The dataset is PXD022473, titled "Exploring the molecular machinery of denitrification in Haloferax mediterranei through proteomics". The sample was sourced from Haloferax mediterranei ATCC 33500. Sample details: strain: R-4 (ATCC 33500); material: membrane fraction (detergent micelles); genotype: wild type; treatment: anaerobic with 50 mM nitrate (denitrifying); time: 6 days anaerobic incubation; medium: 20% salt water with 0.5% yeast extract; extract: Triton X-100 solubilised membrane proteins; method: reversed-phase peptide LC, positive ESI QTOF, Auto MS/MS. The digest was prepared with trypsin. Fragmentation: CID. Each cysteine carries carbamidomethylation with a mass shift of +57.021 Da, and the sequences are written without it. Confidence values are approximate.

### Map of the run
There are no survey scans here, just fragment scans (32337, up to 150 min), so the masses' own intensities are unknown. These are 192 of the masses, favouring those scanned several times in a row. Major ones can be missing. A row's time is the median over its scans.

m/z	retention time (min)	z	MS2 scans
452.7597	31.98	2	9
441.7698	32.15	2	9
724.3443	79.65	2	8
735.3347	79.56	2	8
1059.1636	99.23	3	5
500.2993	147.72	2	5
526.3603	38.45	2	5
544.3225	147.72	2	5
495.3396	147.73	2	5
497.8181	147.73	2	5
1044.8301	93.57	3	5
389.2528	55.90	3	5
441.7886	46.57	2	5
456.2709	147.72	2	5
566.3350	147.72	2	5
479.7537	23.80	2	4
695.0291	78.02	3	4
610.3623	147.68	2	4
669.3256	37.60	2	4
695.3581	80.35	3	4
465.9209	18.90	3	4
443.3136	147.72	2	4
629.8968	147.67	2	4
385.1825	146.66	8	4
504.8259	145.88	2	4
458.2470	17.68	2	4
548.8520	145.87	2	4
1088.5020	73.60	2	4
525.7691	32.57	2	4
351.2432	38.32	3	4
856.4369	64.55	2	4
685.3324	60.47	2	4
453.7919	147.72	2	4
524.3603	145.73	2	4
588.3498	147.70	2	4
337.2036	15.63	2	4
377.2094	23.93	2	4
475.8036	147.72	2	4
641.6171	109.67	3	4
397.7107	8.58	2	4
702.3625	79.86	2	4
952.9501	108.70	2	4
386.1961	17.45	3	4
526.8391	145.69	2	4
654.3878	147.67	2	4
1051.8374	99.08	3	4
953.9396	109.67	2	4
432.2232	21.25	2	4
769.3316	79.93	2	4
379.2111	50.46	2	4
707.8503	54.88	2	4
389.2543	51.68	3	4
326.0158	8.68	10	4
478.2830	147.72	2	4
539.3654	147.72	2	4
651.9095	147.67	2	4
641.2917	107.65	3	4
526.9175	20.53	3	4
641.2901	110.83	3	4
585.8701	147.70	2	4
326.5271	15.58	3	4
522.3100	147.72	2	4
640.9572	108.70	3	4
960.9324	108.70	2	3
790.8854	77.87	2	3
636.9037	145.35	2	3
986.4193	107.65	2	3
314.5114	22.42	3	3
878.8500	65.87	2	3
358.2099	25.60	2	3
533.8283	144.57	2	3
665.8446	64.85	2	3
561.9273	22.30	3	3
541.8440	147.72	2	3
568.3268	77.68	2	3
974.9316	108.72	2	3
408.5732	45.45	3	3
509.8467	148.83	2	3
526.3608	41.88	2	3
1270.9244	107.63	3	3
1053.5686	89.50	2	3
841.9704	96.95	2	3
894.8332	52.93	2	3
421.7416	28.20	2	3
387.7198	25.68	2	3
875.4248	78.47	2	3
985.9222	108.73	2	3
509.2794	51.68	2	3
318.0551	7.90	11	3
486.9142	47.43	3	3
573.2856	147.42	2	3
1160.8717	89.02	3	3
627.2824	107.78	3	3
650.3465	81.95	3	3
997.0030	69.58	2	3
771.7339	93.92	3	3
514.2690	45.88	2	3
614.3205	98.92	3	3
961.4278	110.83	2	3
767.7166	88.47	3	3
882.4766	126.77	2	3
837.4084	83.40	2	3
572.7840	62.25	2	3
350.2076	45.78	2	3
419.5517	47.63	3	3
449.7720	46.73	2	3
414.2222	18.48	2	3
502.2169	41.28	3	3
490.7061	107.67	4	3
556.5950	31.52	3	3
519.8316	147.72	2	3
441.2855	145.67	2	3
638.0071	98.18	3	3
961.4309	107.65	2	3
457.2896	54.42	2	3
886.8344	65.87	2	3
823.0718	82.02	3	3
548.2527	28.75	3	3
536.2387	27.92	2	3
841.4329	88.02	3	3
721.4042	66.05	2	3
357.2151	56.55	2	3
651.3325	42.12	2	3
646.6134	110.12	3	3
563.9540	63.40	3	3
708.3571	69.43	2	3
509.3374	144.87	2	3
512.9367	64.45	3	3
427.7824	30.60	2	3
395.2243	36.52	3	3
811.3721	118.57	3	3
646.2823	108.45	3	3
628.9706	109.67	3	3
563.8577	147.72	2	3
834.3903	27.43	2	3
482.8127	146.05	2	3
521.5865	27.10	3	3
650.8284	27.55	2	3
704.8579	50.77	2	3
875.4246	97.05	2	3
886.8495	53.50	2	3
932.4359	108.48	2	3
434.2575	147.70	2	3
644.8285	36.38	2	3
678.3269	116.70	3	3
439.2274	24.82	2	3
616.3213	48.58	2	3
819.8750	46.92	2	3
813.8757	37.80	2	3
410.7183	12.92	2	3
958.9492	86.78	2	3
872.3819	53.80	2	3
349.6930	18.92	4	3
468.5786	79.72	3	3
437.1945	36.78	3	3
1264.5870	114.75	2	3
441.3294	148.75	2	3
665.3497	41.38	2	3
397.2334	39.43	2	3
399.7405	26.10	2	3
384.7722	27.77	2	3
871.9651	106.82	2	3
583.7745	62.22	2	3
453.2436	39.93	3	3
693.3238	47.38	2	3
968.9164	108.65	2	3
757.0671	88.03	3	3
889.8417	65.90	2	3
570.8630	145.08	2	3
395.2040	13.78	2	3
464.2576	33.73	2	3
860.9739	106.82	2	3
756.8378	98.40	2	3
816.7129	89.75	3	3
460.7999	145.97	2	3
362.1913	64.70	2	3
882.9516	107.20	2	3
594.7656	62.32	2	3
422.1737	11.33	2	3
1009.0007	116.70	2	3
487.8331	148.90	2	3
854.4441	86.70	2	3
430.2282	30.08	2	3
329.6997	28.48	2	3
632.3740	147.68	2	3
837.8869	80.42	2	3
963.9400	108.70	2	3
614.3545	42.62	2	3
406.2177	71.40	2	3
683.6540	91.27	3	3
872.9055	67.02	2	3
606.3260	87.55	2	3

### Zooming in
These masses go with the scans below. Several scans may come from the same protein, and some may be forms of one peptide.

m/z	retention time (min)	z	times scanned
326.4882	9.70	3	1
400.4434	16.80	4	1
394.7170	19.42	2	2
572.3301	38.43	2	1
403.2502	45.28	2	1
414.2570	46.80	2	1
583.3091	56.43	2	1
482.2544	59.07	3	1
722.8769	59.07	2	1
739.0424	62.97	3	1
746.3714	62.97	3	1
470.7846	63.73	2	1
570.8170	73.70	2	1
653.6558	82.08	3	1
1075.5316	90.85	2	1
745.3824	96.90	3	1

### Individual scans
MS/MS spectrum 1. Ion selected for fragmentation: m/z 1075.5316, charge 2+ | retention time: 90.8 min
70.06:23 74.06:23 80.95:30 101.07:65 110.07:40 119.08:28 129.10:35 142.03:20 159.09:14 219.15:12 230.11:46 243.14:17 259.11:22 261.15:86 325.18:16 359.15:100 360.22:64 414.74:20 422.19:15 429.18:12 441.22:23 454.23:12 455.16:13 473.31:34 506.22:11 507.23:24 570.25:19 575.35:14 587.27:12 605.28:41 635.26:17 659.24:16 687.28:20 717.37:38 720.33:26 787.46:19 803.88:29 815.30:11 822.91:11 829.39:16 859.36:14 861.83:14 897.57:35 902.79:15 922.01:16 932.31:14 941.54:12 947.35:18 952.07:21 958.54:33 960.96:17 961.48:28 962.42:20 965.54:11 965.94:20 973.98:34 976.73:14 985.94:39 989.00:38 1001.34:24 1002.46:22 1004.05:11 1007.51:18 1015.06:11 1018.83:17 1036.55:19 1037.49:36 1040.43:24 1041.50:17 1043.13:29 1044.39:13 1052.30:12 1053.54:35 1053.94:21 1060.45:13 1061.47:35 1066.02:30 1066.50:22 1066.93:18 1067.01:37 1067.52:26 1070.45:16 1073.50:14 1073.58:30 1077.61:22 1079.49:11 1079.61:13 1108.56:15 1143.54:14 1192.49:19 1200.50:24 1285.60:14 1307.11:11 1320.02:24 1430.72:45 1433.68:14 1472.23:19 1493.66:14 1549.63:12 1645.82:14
Fragment assignments: y(2) +NK 261.15; y(3) +V 360.22; y(4) +I 473.31; y(6) +DE 717.37; y(8) +KL 958.54; y(9) +D 1073.58; y(12) +ELD 1430.72; y(14)^2 +VD 822.91; y(16)^2 +EF 960.96; b(2) +TQ 230.11; b(3) +E 359.15; b(4) +F 506.22; b(5) +V 605.28; b(6) +D 720.33; b(10) 1192.49; b(12) +KL 1433.68; b(17)^2 1002.46; y(2)-18 243.14; y(8)-17 941.54; b(5)-18 587.27; b(9)-17 1060.45; a(1) 74.06; prec-18^2 1066.50; prec-17^2 1067.01; Q immonium 101.07
Suggested sequence: TQEFVDELDDKLDEIVNK [high]
From: Transcriptional regulator (HFX_1141, I3R3P7)

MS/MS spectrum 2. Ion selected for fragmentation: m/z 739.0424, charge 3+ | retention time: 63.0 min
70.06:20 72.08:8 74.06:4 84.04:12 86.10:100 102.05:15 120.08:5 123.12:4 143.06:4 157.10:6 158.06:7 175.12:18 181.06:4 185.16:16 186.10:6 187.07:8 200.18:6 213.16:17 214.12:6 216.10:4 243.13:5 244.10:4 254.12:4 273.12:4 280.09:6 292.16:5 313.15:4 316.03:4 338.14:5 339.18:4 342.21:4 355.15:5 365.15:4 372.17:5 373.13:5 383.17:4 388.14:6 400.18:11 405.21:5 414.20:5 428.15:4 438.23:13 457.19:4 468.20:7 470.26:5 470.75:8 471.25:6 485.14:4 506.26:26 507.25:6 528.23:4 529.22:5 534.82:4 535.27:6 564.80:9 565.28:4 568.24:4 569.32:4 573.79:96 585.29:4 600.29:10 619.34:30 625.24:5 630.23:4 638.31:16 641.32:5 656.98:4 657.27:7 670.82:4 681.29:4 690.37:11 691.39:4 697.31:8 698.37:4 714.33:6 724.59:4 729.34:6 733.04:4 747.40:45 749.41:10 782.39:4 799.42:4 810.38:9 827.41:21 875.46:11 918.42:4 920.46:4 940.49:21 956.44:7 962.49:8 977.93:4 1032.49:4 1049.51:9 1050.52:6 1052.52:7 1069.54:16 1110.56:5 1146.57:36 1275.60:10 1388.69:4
Fragment assignments: y(1) +R 175.12; y(3) +TE 405.21; y(4) +T 506.26; y(5) +I 619.34; y(6) +A 690.37; y(7) +G 747.40; y(8) +Q 875.46; y(8)^2 438.23; y(9) +S 962.49; y(10) +S 1049.51; y(11) +P 1146.57; y(11)^2 573.79; y(12) +E 1275.60; y(12)^2 638.31; y(13) +I 1388.69; b(2) +VL 213.16; b(3) +E 342.21; b(4) +E 471.25; b(5) +E 600.29; b(6) +N 714.33; b(7) +L 827.41; b(8) +I 940.49; b(9) +E 1069.54; y(10)-17 1032.49; y(11)-17^2 565.28; y(15)-18^2 799.42; b(6)-17 697.31; b(7)-17 810.38; b(9)-17 1052.52; a(2) 185.16; prec-18^3 733.04; LE internal 243.13; SQG internal 273.12; EEN internal 373.13; PSSQ internal 400.18; ENLI internal 470.26; P immonium 70.06; V immonium 72.08; E-18 immonium 84.04; L/I immonium 86.10; E immonium 102.05
Suggested sequence: VLEEENLIEPSSQGAITTER [high]
From: Transcriptional regulator (HFX_1141, I3R3P7)

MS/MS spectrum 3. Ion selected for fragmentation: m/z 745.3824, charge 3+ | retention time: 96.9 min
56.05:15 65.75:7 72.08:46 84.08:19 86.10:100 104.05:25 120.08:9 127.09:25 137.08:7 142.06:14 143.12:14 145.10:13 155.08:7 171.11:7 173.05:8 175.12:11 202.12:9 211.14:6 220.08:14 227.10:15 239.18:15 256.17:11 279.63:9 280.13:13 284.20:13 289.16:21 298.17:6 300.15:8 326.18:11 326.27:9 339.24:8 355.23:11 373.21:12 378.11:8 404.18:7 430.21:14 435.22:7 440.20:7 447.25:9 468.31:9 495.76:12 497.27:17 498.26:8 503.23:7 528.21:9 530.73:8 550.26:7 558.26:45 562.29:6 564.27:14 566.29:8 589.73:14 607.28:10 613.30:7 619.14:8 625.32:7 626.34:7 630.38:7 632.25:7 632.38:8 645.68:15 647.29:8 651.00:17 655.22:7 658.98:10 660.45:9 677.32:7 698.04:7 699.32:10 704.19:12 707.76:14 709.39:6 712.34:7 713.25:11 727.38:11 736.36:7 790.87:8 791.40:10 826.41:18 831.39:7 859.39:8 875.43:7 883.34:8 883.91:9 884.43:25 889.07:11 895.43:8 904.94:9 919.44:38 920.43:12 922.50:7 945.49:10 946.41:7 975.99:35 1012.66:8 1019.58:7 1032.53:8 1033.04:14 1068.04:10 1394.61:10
Fragment assignments: y(1) +R 175.12; y(5) 625.32; y(10)^2 613.30; y(14)^2 826.41; y(15)^2 +D 883.91; y(16)^2 +A 919.44; y(17)^2 +L 975.99; y(18)^2 +I 1032.53; y(19)^2 +A 1068.04; b(2) +VA 171.11; b(3) +I 284.20; b(5) +LA 468.31; y(6)-17 736.36; a(2) 143.12; LAD internal 300.15; V immonium 72.08; L/I immonium 86.10; y(18)^2 13C 1033.04
Suggested sequence: VAILADAQNLYHTAQSLYSR [fairly high]
From: NYN domain-containing protein (HFX_1111, I3R3L7)

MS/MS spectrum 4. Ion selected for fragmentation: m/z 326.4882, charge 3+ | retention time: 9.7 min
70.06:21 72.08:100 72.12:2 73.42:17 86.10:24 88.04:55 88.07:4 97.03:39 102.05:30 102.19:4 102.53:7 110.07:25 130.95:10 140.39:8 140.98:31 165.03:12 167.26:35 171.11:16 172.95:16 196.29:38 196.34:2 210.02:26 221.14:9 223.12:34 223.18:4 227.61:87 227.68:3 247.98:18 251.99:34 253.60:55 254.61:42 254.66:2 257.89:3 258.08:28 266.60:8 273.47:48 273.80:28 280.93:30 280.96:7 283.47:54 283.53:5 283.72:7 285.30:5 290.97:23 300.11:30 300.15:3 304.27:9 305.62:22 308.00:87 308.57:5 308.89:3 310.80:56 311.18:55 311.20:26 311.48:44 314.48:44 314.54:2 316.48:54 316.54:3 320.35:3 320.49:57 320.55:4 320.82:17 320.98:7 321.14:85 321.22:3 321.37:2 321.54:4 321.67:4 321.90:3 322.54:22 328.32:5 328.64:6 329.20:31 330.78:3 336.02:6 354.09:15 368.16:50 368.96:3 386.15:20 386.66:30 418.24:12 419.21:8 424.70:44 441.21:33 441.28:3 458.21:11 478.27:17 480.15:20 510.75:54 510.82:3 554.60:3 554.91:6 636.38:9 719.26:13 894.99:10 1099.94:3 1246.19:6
Fragment assignments: nothing assigned
Suggested sequence: unknown

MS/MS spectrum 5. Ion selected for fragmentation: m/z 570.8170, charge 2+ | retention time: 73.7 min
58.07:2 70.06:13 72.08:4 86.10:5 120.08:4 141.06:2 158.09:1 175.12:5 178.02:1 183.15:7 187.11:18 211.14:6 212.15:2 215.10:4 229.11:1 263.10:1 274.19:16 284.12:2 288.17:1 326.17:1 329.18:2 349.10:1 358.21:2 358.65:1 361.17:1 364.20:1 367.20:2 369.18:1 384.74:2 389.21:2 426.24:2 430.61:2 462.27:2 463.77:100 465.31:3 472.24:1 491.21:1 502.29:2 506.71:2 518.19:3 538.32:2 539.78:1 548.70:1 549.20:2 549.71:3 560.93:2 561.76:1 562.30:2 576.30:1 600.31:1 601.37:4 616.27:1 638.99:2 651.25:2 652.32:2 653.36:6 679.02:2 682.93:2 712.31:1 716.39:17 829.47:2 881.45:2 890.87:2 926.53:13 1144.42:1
Fragment assignments: y(1) +R 175.12; y(2) +V 274.19; y(3) +D 389.21; y(4) +I 502.29; y(5) +V 601.37; y(6) +D 716.39; y(7) +L 829.47; y(8) +P 926.53; y(8)^2 463.77; b(2) +DV 215.10; y(1)-17 158.09; a(2) 187.11; prec-17^2 562.30; PL-28 internal 183.15; PL internal 211.14; PLD internal 326.17; PLDVI internal 538.32; P immonium 70.06; V immonium 72.08; L/I immonium 86.10; PL internal 13C 212.15
Suggested sequence: DVPLDVIDVR [high]
From: UPF0212 protein HFX_1622 (HFX_1622, I3R518)

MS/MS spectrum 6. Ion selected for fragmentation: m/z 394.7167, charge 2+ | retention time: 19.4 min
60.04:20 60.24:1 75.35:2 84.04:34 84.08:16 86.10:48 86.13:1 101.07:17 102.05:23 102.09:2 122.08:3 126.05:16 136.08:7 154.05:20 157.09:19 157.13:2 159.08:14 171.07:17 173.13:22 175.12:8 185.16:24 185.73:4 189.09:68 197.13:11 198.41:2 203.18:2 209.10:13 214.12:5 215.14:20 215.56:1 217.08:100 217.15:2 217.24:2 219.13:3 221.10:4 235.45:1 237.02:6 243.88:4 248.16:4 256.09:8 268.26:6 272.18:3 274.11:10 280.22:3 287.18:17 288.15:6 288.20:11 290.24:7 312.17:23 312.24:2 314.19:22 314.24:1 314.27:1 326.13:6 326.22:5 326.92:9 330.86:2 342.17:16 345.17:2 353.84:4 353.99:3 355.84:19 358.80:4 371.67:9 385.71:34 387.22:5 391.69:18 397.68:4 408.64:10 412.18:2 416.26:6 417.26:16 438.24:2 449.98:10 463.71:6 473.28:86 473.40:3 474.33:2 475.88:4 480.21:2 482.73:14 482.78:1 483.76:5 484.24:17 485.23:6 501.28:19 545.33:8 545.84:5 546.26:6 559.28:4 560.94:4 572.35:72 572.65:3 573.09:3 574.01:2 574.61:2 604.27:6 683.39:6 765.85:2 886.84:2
Fragment assignments: y(1) +R 175.12; y(4) +GAL 416.26; y(5) +G 473.28; y(6) +V 572.35; b(2) +SE 217.08; y(7)-18 683.39; b(5)-18 412.18; a(2) 189.09; prec-18^2 385.71; VGG internal 214.12; S immonium 60.04; E-18 immonium 84.04; L/I immonium 86.10
Suggested sequence: SEVGGALR [fairly high]
From: UPF0212 protein HFX_1622 (HFX_1622, I3R518)

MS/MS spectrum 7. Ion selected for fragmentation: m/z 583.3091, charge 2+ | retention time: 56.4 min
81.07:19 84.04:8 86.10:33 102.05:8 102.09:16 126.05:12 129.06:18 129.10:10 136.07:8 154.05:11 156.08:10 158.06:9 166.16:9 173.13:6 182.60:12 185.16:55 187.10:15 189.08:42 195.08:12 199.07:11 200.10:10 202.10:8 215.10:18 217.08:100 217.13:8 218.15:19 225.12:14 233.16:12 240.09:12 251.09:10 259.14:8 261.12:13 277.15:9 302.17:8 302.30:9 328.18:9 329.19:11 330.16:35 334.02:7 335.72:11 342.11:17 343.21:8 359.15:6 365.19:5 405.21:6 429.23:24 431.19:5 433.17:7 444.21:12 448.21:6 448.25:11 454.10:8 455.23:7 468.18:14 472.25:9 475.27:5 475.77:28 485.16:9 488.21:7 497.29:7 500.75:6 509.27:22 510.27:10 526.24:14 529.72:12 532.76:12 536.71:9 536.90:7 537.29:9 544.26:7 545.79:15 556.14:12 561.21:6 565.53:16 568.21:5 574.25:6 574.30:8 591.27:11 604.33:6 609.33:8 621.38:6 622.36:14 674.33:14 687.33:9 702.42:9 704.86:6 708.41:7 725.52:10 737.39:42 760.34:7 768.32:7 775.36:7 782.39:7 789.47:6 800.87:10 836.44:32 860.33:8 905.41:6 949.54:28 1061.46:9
Fragment assignments: y(2) +AK 218.15; y(5) +YGA 509.27; y(6) +L 622.36; y(7) +D 737.39; y(8) +V 836.44; y(9) +L 949.54; y(9)^2 475.27; b(2) +SE 217.08; b(3) +L 330.16; b(4) +V 429.23; b(5) +D 544.26; y(4)-17 329.19; b(2)-18 199.07; b(5)-18 526.24; a(2) 189.08; a(3) 302.17; prec-18^2 574.30; GAA internal 200.10; LVD internal 328.18; LYGA internal 405.21; L/I immonium 86.10; E immonium 102.05; Y immonium 136.07
Suggested sequence: SELVDLYGAAK [high]
From: Lipoprotein (HFX_6205, I3RAR8)

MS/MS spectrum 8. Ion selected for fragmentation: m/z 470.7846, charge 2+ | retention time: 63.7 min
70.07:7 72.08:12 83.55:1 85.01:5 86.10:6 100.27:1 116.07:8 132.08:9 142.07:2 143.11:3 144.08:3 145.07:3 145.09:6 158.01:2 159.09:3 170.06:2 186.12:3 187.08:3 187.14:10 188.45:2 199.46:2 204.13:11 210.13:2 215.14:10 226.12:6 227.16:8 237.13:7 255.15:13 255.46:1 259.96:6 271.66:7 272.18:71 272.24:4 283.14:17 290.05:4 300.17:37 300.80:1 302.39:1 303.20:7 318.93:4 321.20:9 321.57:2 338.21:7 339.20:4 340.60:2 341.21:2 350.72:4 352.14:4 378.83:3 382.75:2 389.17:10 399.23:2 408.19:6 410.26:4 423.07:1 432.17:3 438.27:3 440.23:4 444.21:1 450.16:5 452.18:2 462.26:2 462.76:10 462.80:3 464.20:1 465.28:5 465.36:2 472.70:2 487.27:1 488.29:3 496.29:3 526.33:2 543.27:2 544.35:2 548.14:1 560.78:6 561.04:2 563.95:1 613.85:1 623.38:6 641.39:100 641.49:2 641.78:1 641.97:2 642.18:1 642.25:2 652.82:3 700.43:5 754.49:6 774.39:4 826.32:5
Fragment assignments: y(2) +GK 204.13; y(3) +V 303.20; y(5) +QL 544.35; y(6) +P 641.39; y(6)^2 321.20; y(7) +I 754.49; b(2) +WI 300.17; y(2)-18 186.12; a(2) 272.18; PQ internal 226.12; IPQ internal 339.20; P immonium 70.07; V immonium 72.08; L/I immonium 86.10; W immonium 159.09
Suggested sequence: WIPQLVGK [high]
From: Extracellular solute binding protein (HFX_6191, I3RAQ4)

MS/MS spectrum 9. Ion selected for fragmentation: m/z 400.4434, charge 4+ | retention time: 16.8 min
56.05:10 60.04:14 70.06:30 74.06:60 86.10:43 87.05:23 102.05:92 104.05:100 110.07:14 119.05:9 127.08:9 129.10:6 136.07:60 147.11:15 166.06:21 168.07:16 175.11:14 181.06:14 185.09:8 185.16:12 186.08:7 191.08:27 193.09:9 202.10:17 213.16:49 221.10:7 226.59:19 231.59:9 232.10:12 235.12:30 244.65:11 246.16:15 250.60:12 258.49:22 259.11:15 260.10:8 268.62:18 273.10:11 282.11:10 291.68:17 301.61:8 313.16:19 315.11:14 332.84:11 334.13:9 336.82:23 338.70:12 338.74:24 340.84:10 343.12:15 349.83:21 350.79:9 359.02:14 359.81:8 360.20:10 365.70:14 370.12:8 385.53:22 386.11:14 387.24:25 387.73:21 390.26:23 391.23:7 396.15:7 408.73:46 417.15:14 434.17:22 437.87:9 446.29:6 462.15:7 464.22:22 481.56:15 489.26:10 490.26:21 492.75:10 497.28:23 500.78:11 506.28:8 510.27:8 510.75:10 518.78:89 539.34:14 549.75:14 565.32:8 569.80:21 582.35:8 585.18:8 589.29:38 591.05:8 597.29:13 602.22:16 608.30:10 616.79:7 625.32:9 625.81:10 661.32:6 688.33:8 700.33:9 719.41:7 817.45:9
Fragment assignments: y(4) 582.35; y(4)^2 291.68; y(5) +H 719.41; y(5)^2 360.20; y(6)^2 +P 408.73; y(7)^2 +Y 490.26; y(8)^2 +G 518.78; y(4)-17 565.32; y(8)-17^2 510.27; b(3)-18 315.11; b(6)-18 602.22; a(2) 191.08; S immonium 60.04; P immonium 70.06; N immonium 87.05; E immonium 102.05; M immonium 104.05; H immonium 110.07; Y immonium 136.07
Suggested sequence: MSNETGYPHHK[Carbamyl]VR [low]
From: Transcriptional regulator (HFX_1141, I3R3P7), if the peptide is right

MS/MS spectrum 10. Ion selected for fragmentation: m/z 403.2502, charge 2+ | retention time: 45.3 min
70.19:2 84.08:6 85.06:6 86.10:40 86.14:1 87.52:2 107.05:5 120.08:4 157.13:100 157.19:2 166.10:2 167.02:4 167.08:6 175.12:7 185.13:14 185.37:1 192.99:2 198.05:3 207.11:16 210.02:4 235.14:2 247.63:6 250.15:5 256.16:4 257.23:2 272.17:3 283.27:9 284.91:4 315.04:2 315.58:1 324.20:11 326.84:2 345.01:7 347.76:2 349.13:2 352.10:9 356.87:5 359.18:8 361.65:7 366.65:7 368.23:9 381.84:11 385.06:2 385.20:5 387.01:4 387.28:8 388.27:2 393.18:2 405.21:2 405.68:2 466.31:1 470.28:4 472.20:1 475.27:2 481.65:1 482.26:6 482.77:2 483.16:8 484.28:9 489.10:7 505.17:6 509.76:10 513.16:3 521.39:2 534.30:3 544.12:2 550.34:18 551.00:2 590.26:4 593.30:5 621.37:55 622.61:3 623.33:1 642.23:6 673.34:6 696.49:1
Fragment assignments: y(1) +R 175.12; y(3) +VI 387.28; y(4) +Y 550.34; y(5) +A 621.37; b(2) +AI 185.13; b(3) +A 256.16; a(2) 157.13; L/I immonium 86.10
Suggested sequence: AIAYVIR [medium]
From: NYN domain-containing protein (HFX_1111, I3R3L7), if the peptide is right

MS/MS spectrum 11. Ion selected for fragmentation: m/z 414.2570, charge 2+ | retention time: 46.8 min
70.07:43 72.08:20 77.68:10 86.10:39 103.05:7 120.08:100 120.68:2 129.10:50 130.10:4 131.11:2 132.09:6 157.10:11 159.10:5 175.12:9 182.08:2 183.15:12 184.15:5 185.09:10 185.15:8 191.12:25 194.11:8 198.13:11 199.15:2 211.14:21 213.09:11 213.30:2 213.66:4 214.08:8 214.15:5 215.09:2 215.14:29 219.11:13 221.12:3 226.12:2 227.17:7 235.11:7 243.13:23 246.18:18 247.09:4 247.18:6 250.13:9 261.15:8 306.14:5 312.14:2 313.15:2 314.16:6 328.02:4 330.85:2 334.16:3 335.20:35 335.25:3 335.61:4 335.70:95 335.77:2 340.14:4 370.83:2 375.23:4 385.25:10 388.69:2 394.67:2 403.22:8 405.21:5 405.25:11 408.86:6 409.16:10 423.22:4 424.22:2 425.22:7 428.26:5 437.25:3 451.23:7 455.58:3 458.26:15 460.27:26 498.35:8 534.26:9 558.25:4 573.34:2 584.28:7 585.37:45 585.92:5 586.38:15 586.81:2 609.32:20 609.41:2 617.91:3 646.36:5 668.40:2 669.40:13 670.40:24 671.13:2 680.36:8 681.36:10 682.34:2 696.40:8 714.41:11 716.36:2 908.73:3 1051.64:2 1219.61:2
Fragment assignments: y(1) +R 175.12; y(3) +PL 385.25; y(5) +SL 585.37; y(6) +E 714.41; b(2) +LE 243.13; y(6)-18 696.40; a(2) 215.14; prec-18^2 405.25; P immonium 70.07; L/I immonium 86.10
Suggested sequence: LESLPLR [fairly high]
From: O-acetyl-L-homoserine sulfhydrolase (metY, I3R8W6)

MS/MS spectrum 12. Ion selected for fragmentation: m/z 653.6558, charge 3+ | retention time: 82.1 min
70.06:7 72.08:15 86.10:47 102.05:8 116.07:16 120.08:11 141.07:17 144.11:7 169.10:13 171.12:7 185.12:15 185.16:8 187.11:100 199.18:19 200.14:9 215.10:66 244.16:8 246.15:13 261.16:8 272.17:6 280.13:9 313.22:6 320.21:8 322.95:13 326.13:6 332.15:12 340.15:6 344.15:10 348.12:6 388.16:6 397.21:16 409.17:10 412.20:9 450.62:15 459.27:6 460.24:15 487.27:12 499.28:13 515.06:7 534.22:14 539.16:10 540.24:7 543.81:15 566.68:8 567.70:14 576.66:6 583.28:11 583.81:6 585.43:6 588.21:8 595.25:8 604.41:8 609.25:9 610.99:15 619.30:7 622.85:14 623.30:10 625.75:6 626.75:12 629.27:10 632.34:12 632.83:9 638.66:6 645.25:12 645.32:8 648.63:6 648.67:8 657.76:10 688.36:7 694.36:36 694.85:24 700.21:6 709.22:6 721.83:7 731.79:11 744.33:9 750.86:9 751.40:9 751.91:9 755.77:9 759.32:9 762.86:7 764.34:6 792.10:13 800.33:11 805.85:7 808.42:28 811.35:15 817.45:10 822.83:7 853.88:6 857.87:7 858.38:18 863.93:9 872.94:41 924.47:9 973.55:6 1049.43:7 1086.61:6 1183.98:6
Fragment assignments: y(8) 817.45; y(10) +GV 973.55; y(10)^2 487.27; y(11) +I 1086.61; y(11)^2 543.81; y(14)^2 +DDA 694.36; y(16)^2 +DI 808.42; y(17)^2 +E 872.94; b(2) +DV 215.10; b(3) +E 344.15; y(17)-18^2 863.93; b(3)-18 326.13; a(2) 187.11; V immonium 72.08; L/I immonium 86.10; E immonium 102.05
Suggested sequence: DVEDIDDAIGVAVSEAGKR [fairly high]
From: UPF0212 protein HFX_1622 (HFX_1622, I3R518)

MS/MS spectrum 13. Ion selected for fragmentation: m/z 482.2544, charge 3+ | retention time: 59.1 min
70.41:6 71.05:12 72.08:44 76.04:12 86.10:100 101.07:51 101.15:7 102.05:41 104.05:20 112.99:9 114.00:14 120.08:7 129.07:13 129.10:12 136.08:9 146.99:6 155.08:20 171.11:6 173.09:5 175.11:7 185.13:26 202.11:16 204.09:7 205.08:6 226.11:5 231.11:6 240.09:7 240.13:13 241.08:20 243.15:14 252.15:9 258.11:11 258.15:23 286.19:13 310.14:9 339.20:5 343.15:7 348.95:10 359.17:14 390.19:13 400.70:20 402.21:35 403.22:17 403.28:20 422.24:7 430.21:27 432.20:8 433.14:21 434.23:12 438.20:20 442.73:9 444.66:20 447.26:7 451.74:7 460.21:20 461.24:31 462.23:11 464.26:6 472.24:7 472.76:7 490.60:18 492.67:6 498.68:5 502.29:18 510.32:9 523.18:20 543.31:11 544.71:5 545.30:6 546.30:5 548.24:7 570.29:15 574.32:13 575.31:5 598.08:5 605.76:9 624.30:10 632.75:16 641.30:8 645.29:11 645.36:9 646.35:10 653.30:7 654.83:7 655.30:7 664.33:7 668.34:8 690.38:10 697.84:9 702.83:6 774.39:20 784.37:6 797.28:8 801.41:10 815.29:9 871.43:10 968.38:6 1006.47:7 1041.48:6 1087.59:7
Fragment assignments: y(3) +DQK 390.19; y(4) +A 461.24; y(5) +L 574.32; y(6) +A 645.36; y(7) +E 774.39; y(8)^2 +Q 451.74; b(2) +MV 231.11; b(3) +Q 359.17; b(4) +A 430.21; b(8) 871.43; y(1)-18 129.10; y(2)-17 258.15; y(8)-18^2 442.73; a(4) 402.21; V immonium 72.08; L/I immonium 86.10; Q immonium 101.07; E immonium 102.05; M immonium 104.05
Suggested sequence: MVQAIQEALADQK [high]
From: Extracellular solute binding protein (HFX_6191, I3RAQ4)

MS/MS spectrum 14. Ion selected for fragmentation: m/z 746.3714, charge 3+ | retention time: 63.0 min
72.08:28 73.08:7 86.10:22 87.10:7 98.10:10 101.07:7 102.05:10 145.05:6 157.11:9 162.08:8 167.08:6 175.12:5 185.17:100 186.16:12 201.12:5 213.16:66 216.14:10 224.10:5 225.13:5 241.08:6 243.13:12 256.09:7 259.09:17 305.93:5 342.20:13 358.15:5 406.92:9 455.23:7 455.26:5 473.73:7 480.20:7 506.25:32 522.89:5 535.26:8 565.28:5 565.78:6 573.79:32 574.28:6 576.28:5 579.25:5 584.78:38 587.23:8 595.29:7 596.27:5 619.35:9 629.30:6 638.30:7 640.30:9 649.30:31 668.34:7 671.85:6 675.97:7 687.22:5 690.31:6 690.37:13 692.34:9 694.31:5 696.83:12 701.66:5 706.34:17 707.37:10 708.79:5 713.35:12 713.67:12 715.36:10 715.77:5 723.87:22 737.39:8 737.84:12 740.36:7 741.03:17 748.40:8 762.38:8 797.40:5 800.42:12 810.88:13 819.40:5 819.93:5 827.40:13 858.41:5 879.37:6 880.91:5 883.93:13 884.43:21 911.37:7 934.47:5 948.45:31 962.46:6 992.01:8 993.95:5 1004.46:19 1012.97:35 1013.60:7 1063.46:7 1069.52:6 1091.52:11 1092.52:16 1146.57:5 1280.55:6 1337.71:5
Compared with scan 2, this peptide measures about 21.99 Da heavier. The peaks in common include scan 2's b(3), b(7), y(1), y(4), y(5), y(6), y(11) and y(11)^2. Moved by the same mass, divided by the ion's charge: scan 2's b(9) to 1091.52, y(12)^2 to 649.30.
Fragment assignments: y(1) +R 175.12; y(4) +TTE 506.25; y(5) +I 619.35; y(6) +A 690.37; y(11) 1146.57; y(11)^2 573.79; y(12)^2 +E[Cation:Na] 649.30; y(14)^2 +LI 762.38; y(15)^2 +N 819.40; y(16)^2 +E 883.93; y(17)^2 +E 948.45; y(18)^2 +E 1012.97; y(19)^2 +L 1069.52; b(2) +VL 213.16; b(3) +E 342.20; b(7) 827.40; b(9) +IE[Cation:Na] 1091.52; y(11)-17^2 565.28; y(12)-17 1280.55; y(12)-18^2 640.30; y(13)-18^2 696.83; y(15)-17^2 810.88; y(18)-17^2 1004.46; a(2) 185.17; prec-18^3 740.36; LE internal 243.13; EE internal 259.09; V immonium 72.08; L/I immonium 86.10; Q immonium 101.07; E immonium 102.05; y(11)-17^2 13C 565.78; y(16)^2 13C 884.43
Suggested sequence: VLEEENLIEPSSQGAITTER with a sodium ion in place of a proton (+21.982 Da) (unlocalised) [fairly high]
From: Transcriptional regulator (HFX_1141, I3R3P7)

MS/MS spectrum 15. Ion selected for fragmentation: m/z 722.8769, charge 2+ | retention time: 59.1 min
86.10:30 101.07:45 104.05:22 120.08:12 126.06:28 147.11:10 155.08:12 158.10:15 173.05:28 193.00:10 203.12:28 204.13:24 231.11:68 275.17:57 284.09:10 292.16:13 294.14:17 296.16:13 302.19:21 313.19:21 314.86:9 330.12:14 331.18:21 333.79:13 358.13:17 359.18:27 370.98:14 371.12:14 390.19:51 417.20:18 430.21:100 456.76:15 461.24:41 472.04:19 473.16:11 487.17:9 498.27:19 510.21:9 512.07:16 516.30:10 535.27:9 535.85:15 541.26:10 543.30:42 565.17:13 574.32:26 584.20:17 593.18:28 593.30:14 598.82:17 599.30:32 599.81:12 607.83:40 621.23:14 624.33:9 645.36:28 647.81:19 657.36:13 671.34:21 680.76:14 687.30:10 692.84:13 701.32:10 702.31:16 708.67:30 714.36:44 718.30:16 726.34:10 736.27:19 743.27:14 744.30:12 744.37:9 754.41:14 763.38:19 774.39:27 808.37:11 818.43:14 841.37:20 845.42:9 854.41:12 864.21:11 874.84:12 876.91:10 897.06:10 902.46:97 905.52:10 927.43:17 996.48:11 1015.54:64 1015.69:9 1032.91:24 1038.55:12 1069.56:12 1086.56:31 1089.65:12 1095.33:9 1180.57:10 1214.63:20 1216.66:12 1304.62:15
The same neutral mass as scan 13, at another charge and at about the same time. Recurring here: scan 13's b(2), b(3), b(4), y(3), y(4), y(5), y(6) and y(7).
Fragment assignments: y(2) +QK 275.17; y(3) +D 390.19; y(4) +A 461.24; y(5) +L 574.32; y(6) +A 645.36; y(7) +E 774.39; y(8) +Q 902.46; y(9) +I 1015.54; y(10) +A 1086.56; y(11) +Q 1214.63; y(11)^2 607.83; y(12)^2 +V 657.36; b(2) +MV 231.11; b(3) +Q 359.18; b(4) +A 430.21; b(5) +I 543.30; b(6) +Q 671.34; y(10)-17 1069.56; y(11)-18^2 598.82; y(11)-17^2 599.30; b(8)-17 854.41; b(10)-17 1038.55; a(2) 203.12; a(3) 331.18; prec-17^2 714.36; QAI internal 313.19; L/I immonium 86.10; Q immonium 101.07; M immonium 104.05
Suggested sequence: MVQAIQEALADQK [high]
From: Extracellular solute binding protein (HFX_6191, I3RAQ4)

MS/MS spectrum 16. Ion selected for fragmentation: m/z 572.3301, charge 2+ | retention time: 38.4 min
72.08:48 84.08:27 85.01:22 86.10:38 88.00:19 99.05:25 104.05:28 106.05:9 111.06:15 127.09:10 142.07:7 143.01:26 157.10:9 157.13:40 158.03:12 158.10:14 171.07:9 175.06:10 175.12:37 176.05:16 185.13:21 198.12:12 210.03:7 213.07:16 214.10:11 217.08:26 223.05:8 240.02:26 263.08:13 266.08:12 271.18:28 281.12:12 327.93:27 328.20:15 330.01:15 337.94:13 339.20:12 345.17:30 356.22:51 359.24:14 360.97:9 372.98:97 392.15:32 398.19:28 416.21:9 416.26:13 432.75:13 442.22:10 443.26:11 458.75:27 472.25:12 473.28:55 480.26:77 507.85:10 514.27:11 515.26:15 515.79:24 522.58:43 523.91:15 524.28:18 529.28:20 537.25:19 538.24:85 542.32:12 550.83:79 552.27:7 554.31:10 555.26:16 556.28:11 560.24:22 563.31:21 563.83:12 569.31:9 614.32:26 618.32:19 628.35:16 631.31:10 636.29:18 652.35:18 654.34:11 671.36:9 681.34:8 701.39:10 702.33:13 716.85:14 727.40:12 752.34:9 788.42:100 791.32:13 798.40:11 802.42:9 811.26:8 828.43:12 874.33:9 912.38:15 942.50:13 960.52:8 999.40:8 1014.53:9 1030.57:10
Relative to scan 6, this peptide measures about 355.23 Da heavier. Recurring here: scan 6's y(1), y(4) and y(5).
Fragment assignments: y(1) +R 175.12; y(3) +AL 359.24; y(4) +G 416.26; y(5) +G 473.28; y(7) +EV 701.39; y(8) +S 788.42; y(9)^2 +K[Carbamyl] 480.26; y(10) +A 1030.57; y(10)^2 515.79; b(2) +IA 185.13; b(3) +K[Carbamyl] 356.22; b(4) +S 443.26; b(6) +EV 671.36; y(1)-17 158.10; y(2)-17 271.18; y(9)-17 942.50; b(3)-17 339.20; b(6)-17 654.34; a(2) 157.13; prec-18^2 563.31; V immonium 72.08; L/I immonium 86.10
Suggested sequence: IAK[Carbamyl]SEVGGALR [fairly high]
From: UPF0212 protein HFX_1622 (HFX_1622, I3R518)

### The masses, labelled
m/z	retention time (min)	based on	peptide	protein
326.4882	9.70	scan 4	unknown	-
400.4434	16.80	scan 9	MSNETGYPHHK[Carbamyl]VR (only a guess)	Transcriptional regulator (I3R3P7), if the peptide is right
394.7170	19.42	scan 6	SEVGGALR	UPF0212 protein HFX_1622 (I3R518)
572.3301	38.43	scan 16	IAK[Carbamyl]SEVGGALR	UPF0212 protein HFX_1622 (I3R518)
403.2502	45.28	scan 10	AIAYVIR (uncertain)	NYN domain-containing protein (I3R3L7), if the peptide is right
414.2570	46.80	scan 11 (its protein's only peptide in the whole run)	LESLPLR	metY (rests on one peptide)
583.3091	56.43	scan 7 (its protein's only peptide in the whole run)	SELVDLYGAAK	Lipoprotein (I3RAR8) (rests on one peptide)
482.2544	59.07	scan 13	MVQAIQEALADQK	Extracellular solute binding protein (I3RAQ4)
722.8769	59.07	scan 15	MVQAIQEALADQK	Extracellular solute binding protein (I3RAQ4)
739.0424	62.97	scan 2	VLEEENLIEPSSQGAITTER	Transcriptional regulator (I3R3P7)
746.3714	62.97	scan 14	VLEEENLIEPSSQGAITTER + a sodium ion in place of a proton (+21.982 Da) (site open)	Transcriptional regulator (I3R3P7)
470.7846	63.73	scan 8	WIPQLVGK	Extracellular solute binding protein (I3RAQ4)
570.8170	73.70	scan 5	DVPLDVIDVR	UPF0212 protein HFX_1622 (I3R518)
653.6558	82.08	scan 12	DVEDIDDAIGVAVSEAGKR	UPF0212 protein HFX_1622 (I3R518)
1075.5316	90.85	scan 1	TQEFVDELDDKLDEIVNK	Transcriptional regulator (I3R3P7)
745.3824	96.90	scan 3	VAILADAQNLYHTAQSLYSR	NYN domain-containing protein (I3R3L7)

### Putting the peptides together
- Scans 1, 2 and 14: 2 peptides of Transcriptional regulator (HFX_1141, I3R3P7). These scans cover residues 50-87 of its 101 residues. Scan 9 may belong here too.
- Scans 5, 6, 12 and 16: 4 peptides of UPF0212 protein HFX_1622 (HFX_1622, I3R518). These scans cover residues 16-34 and 91-111 of its 118 residues.
- Scans 8, 13 and 15: 2 peptides of Extracellular solute binding protein (HFX_6191, I3RAQ4). These scans cover residues 126-133 and 423-435 of its 453 residues.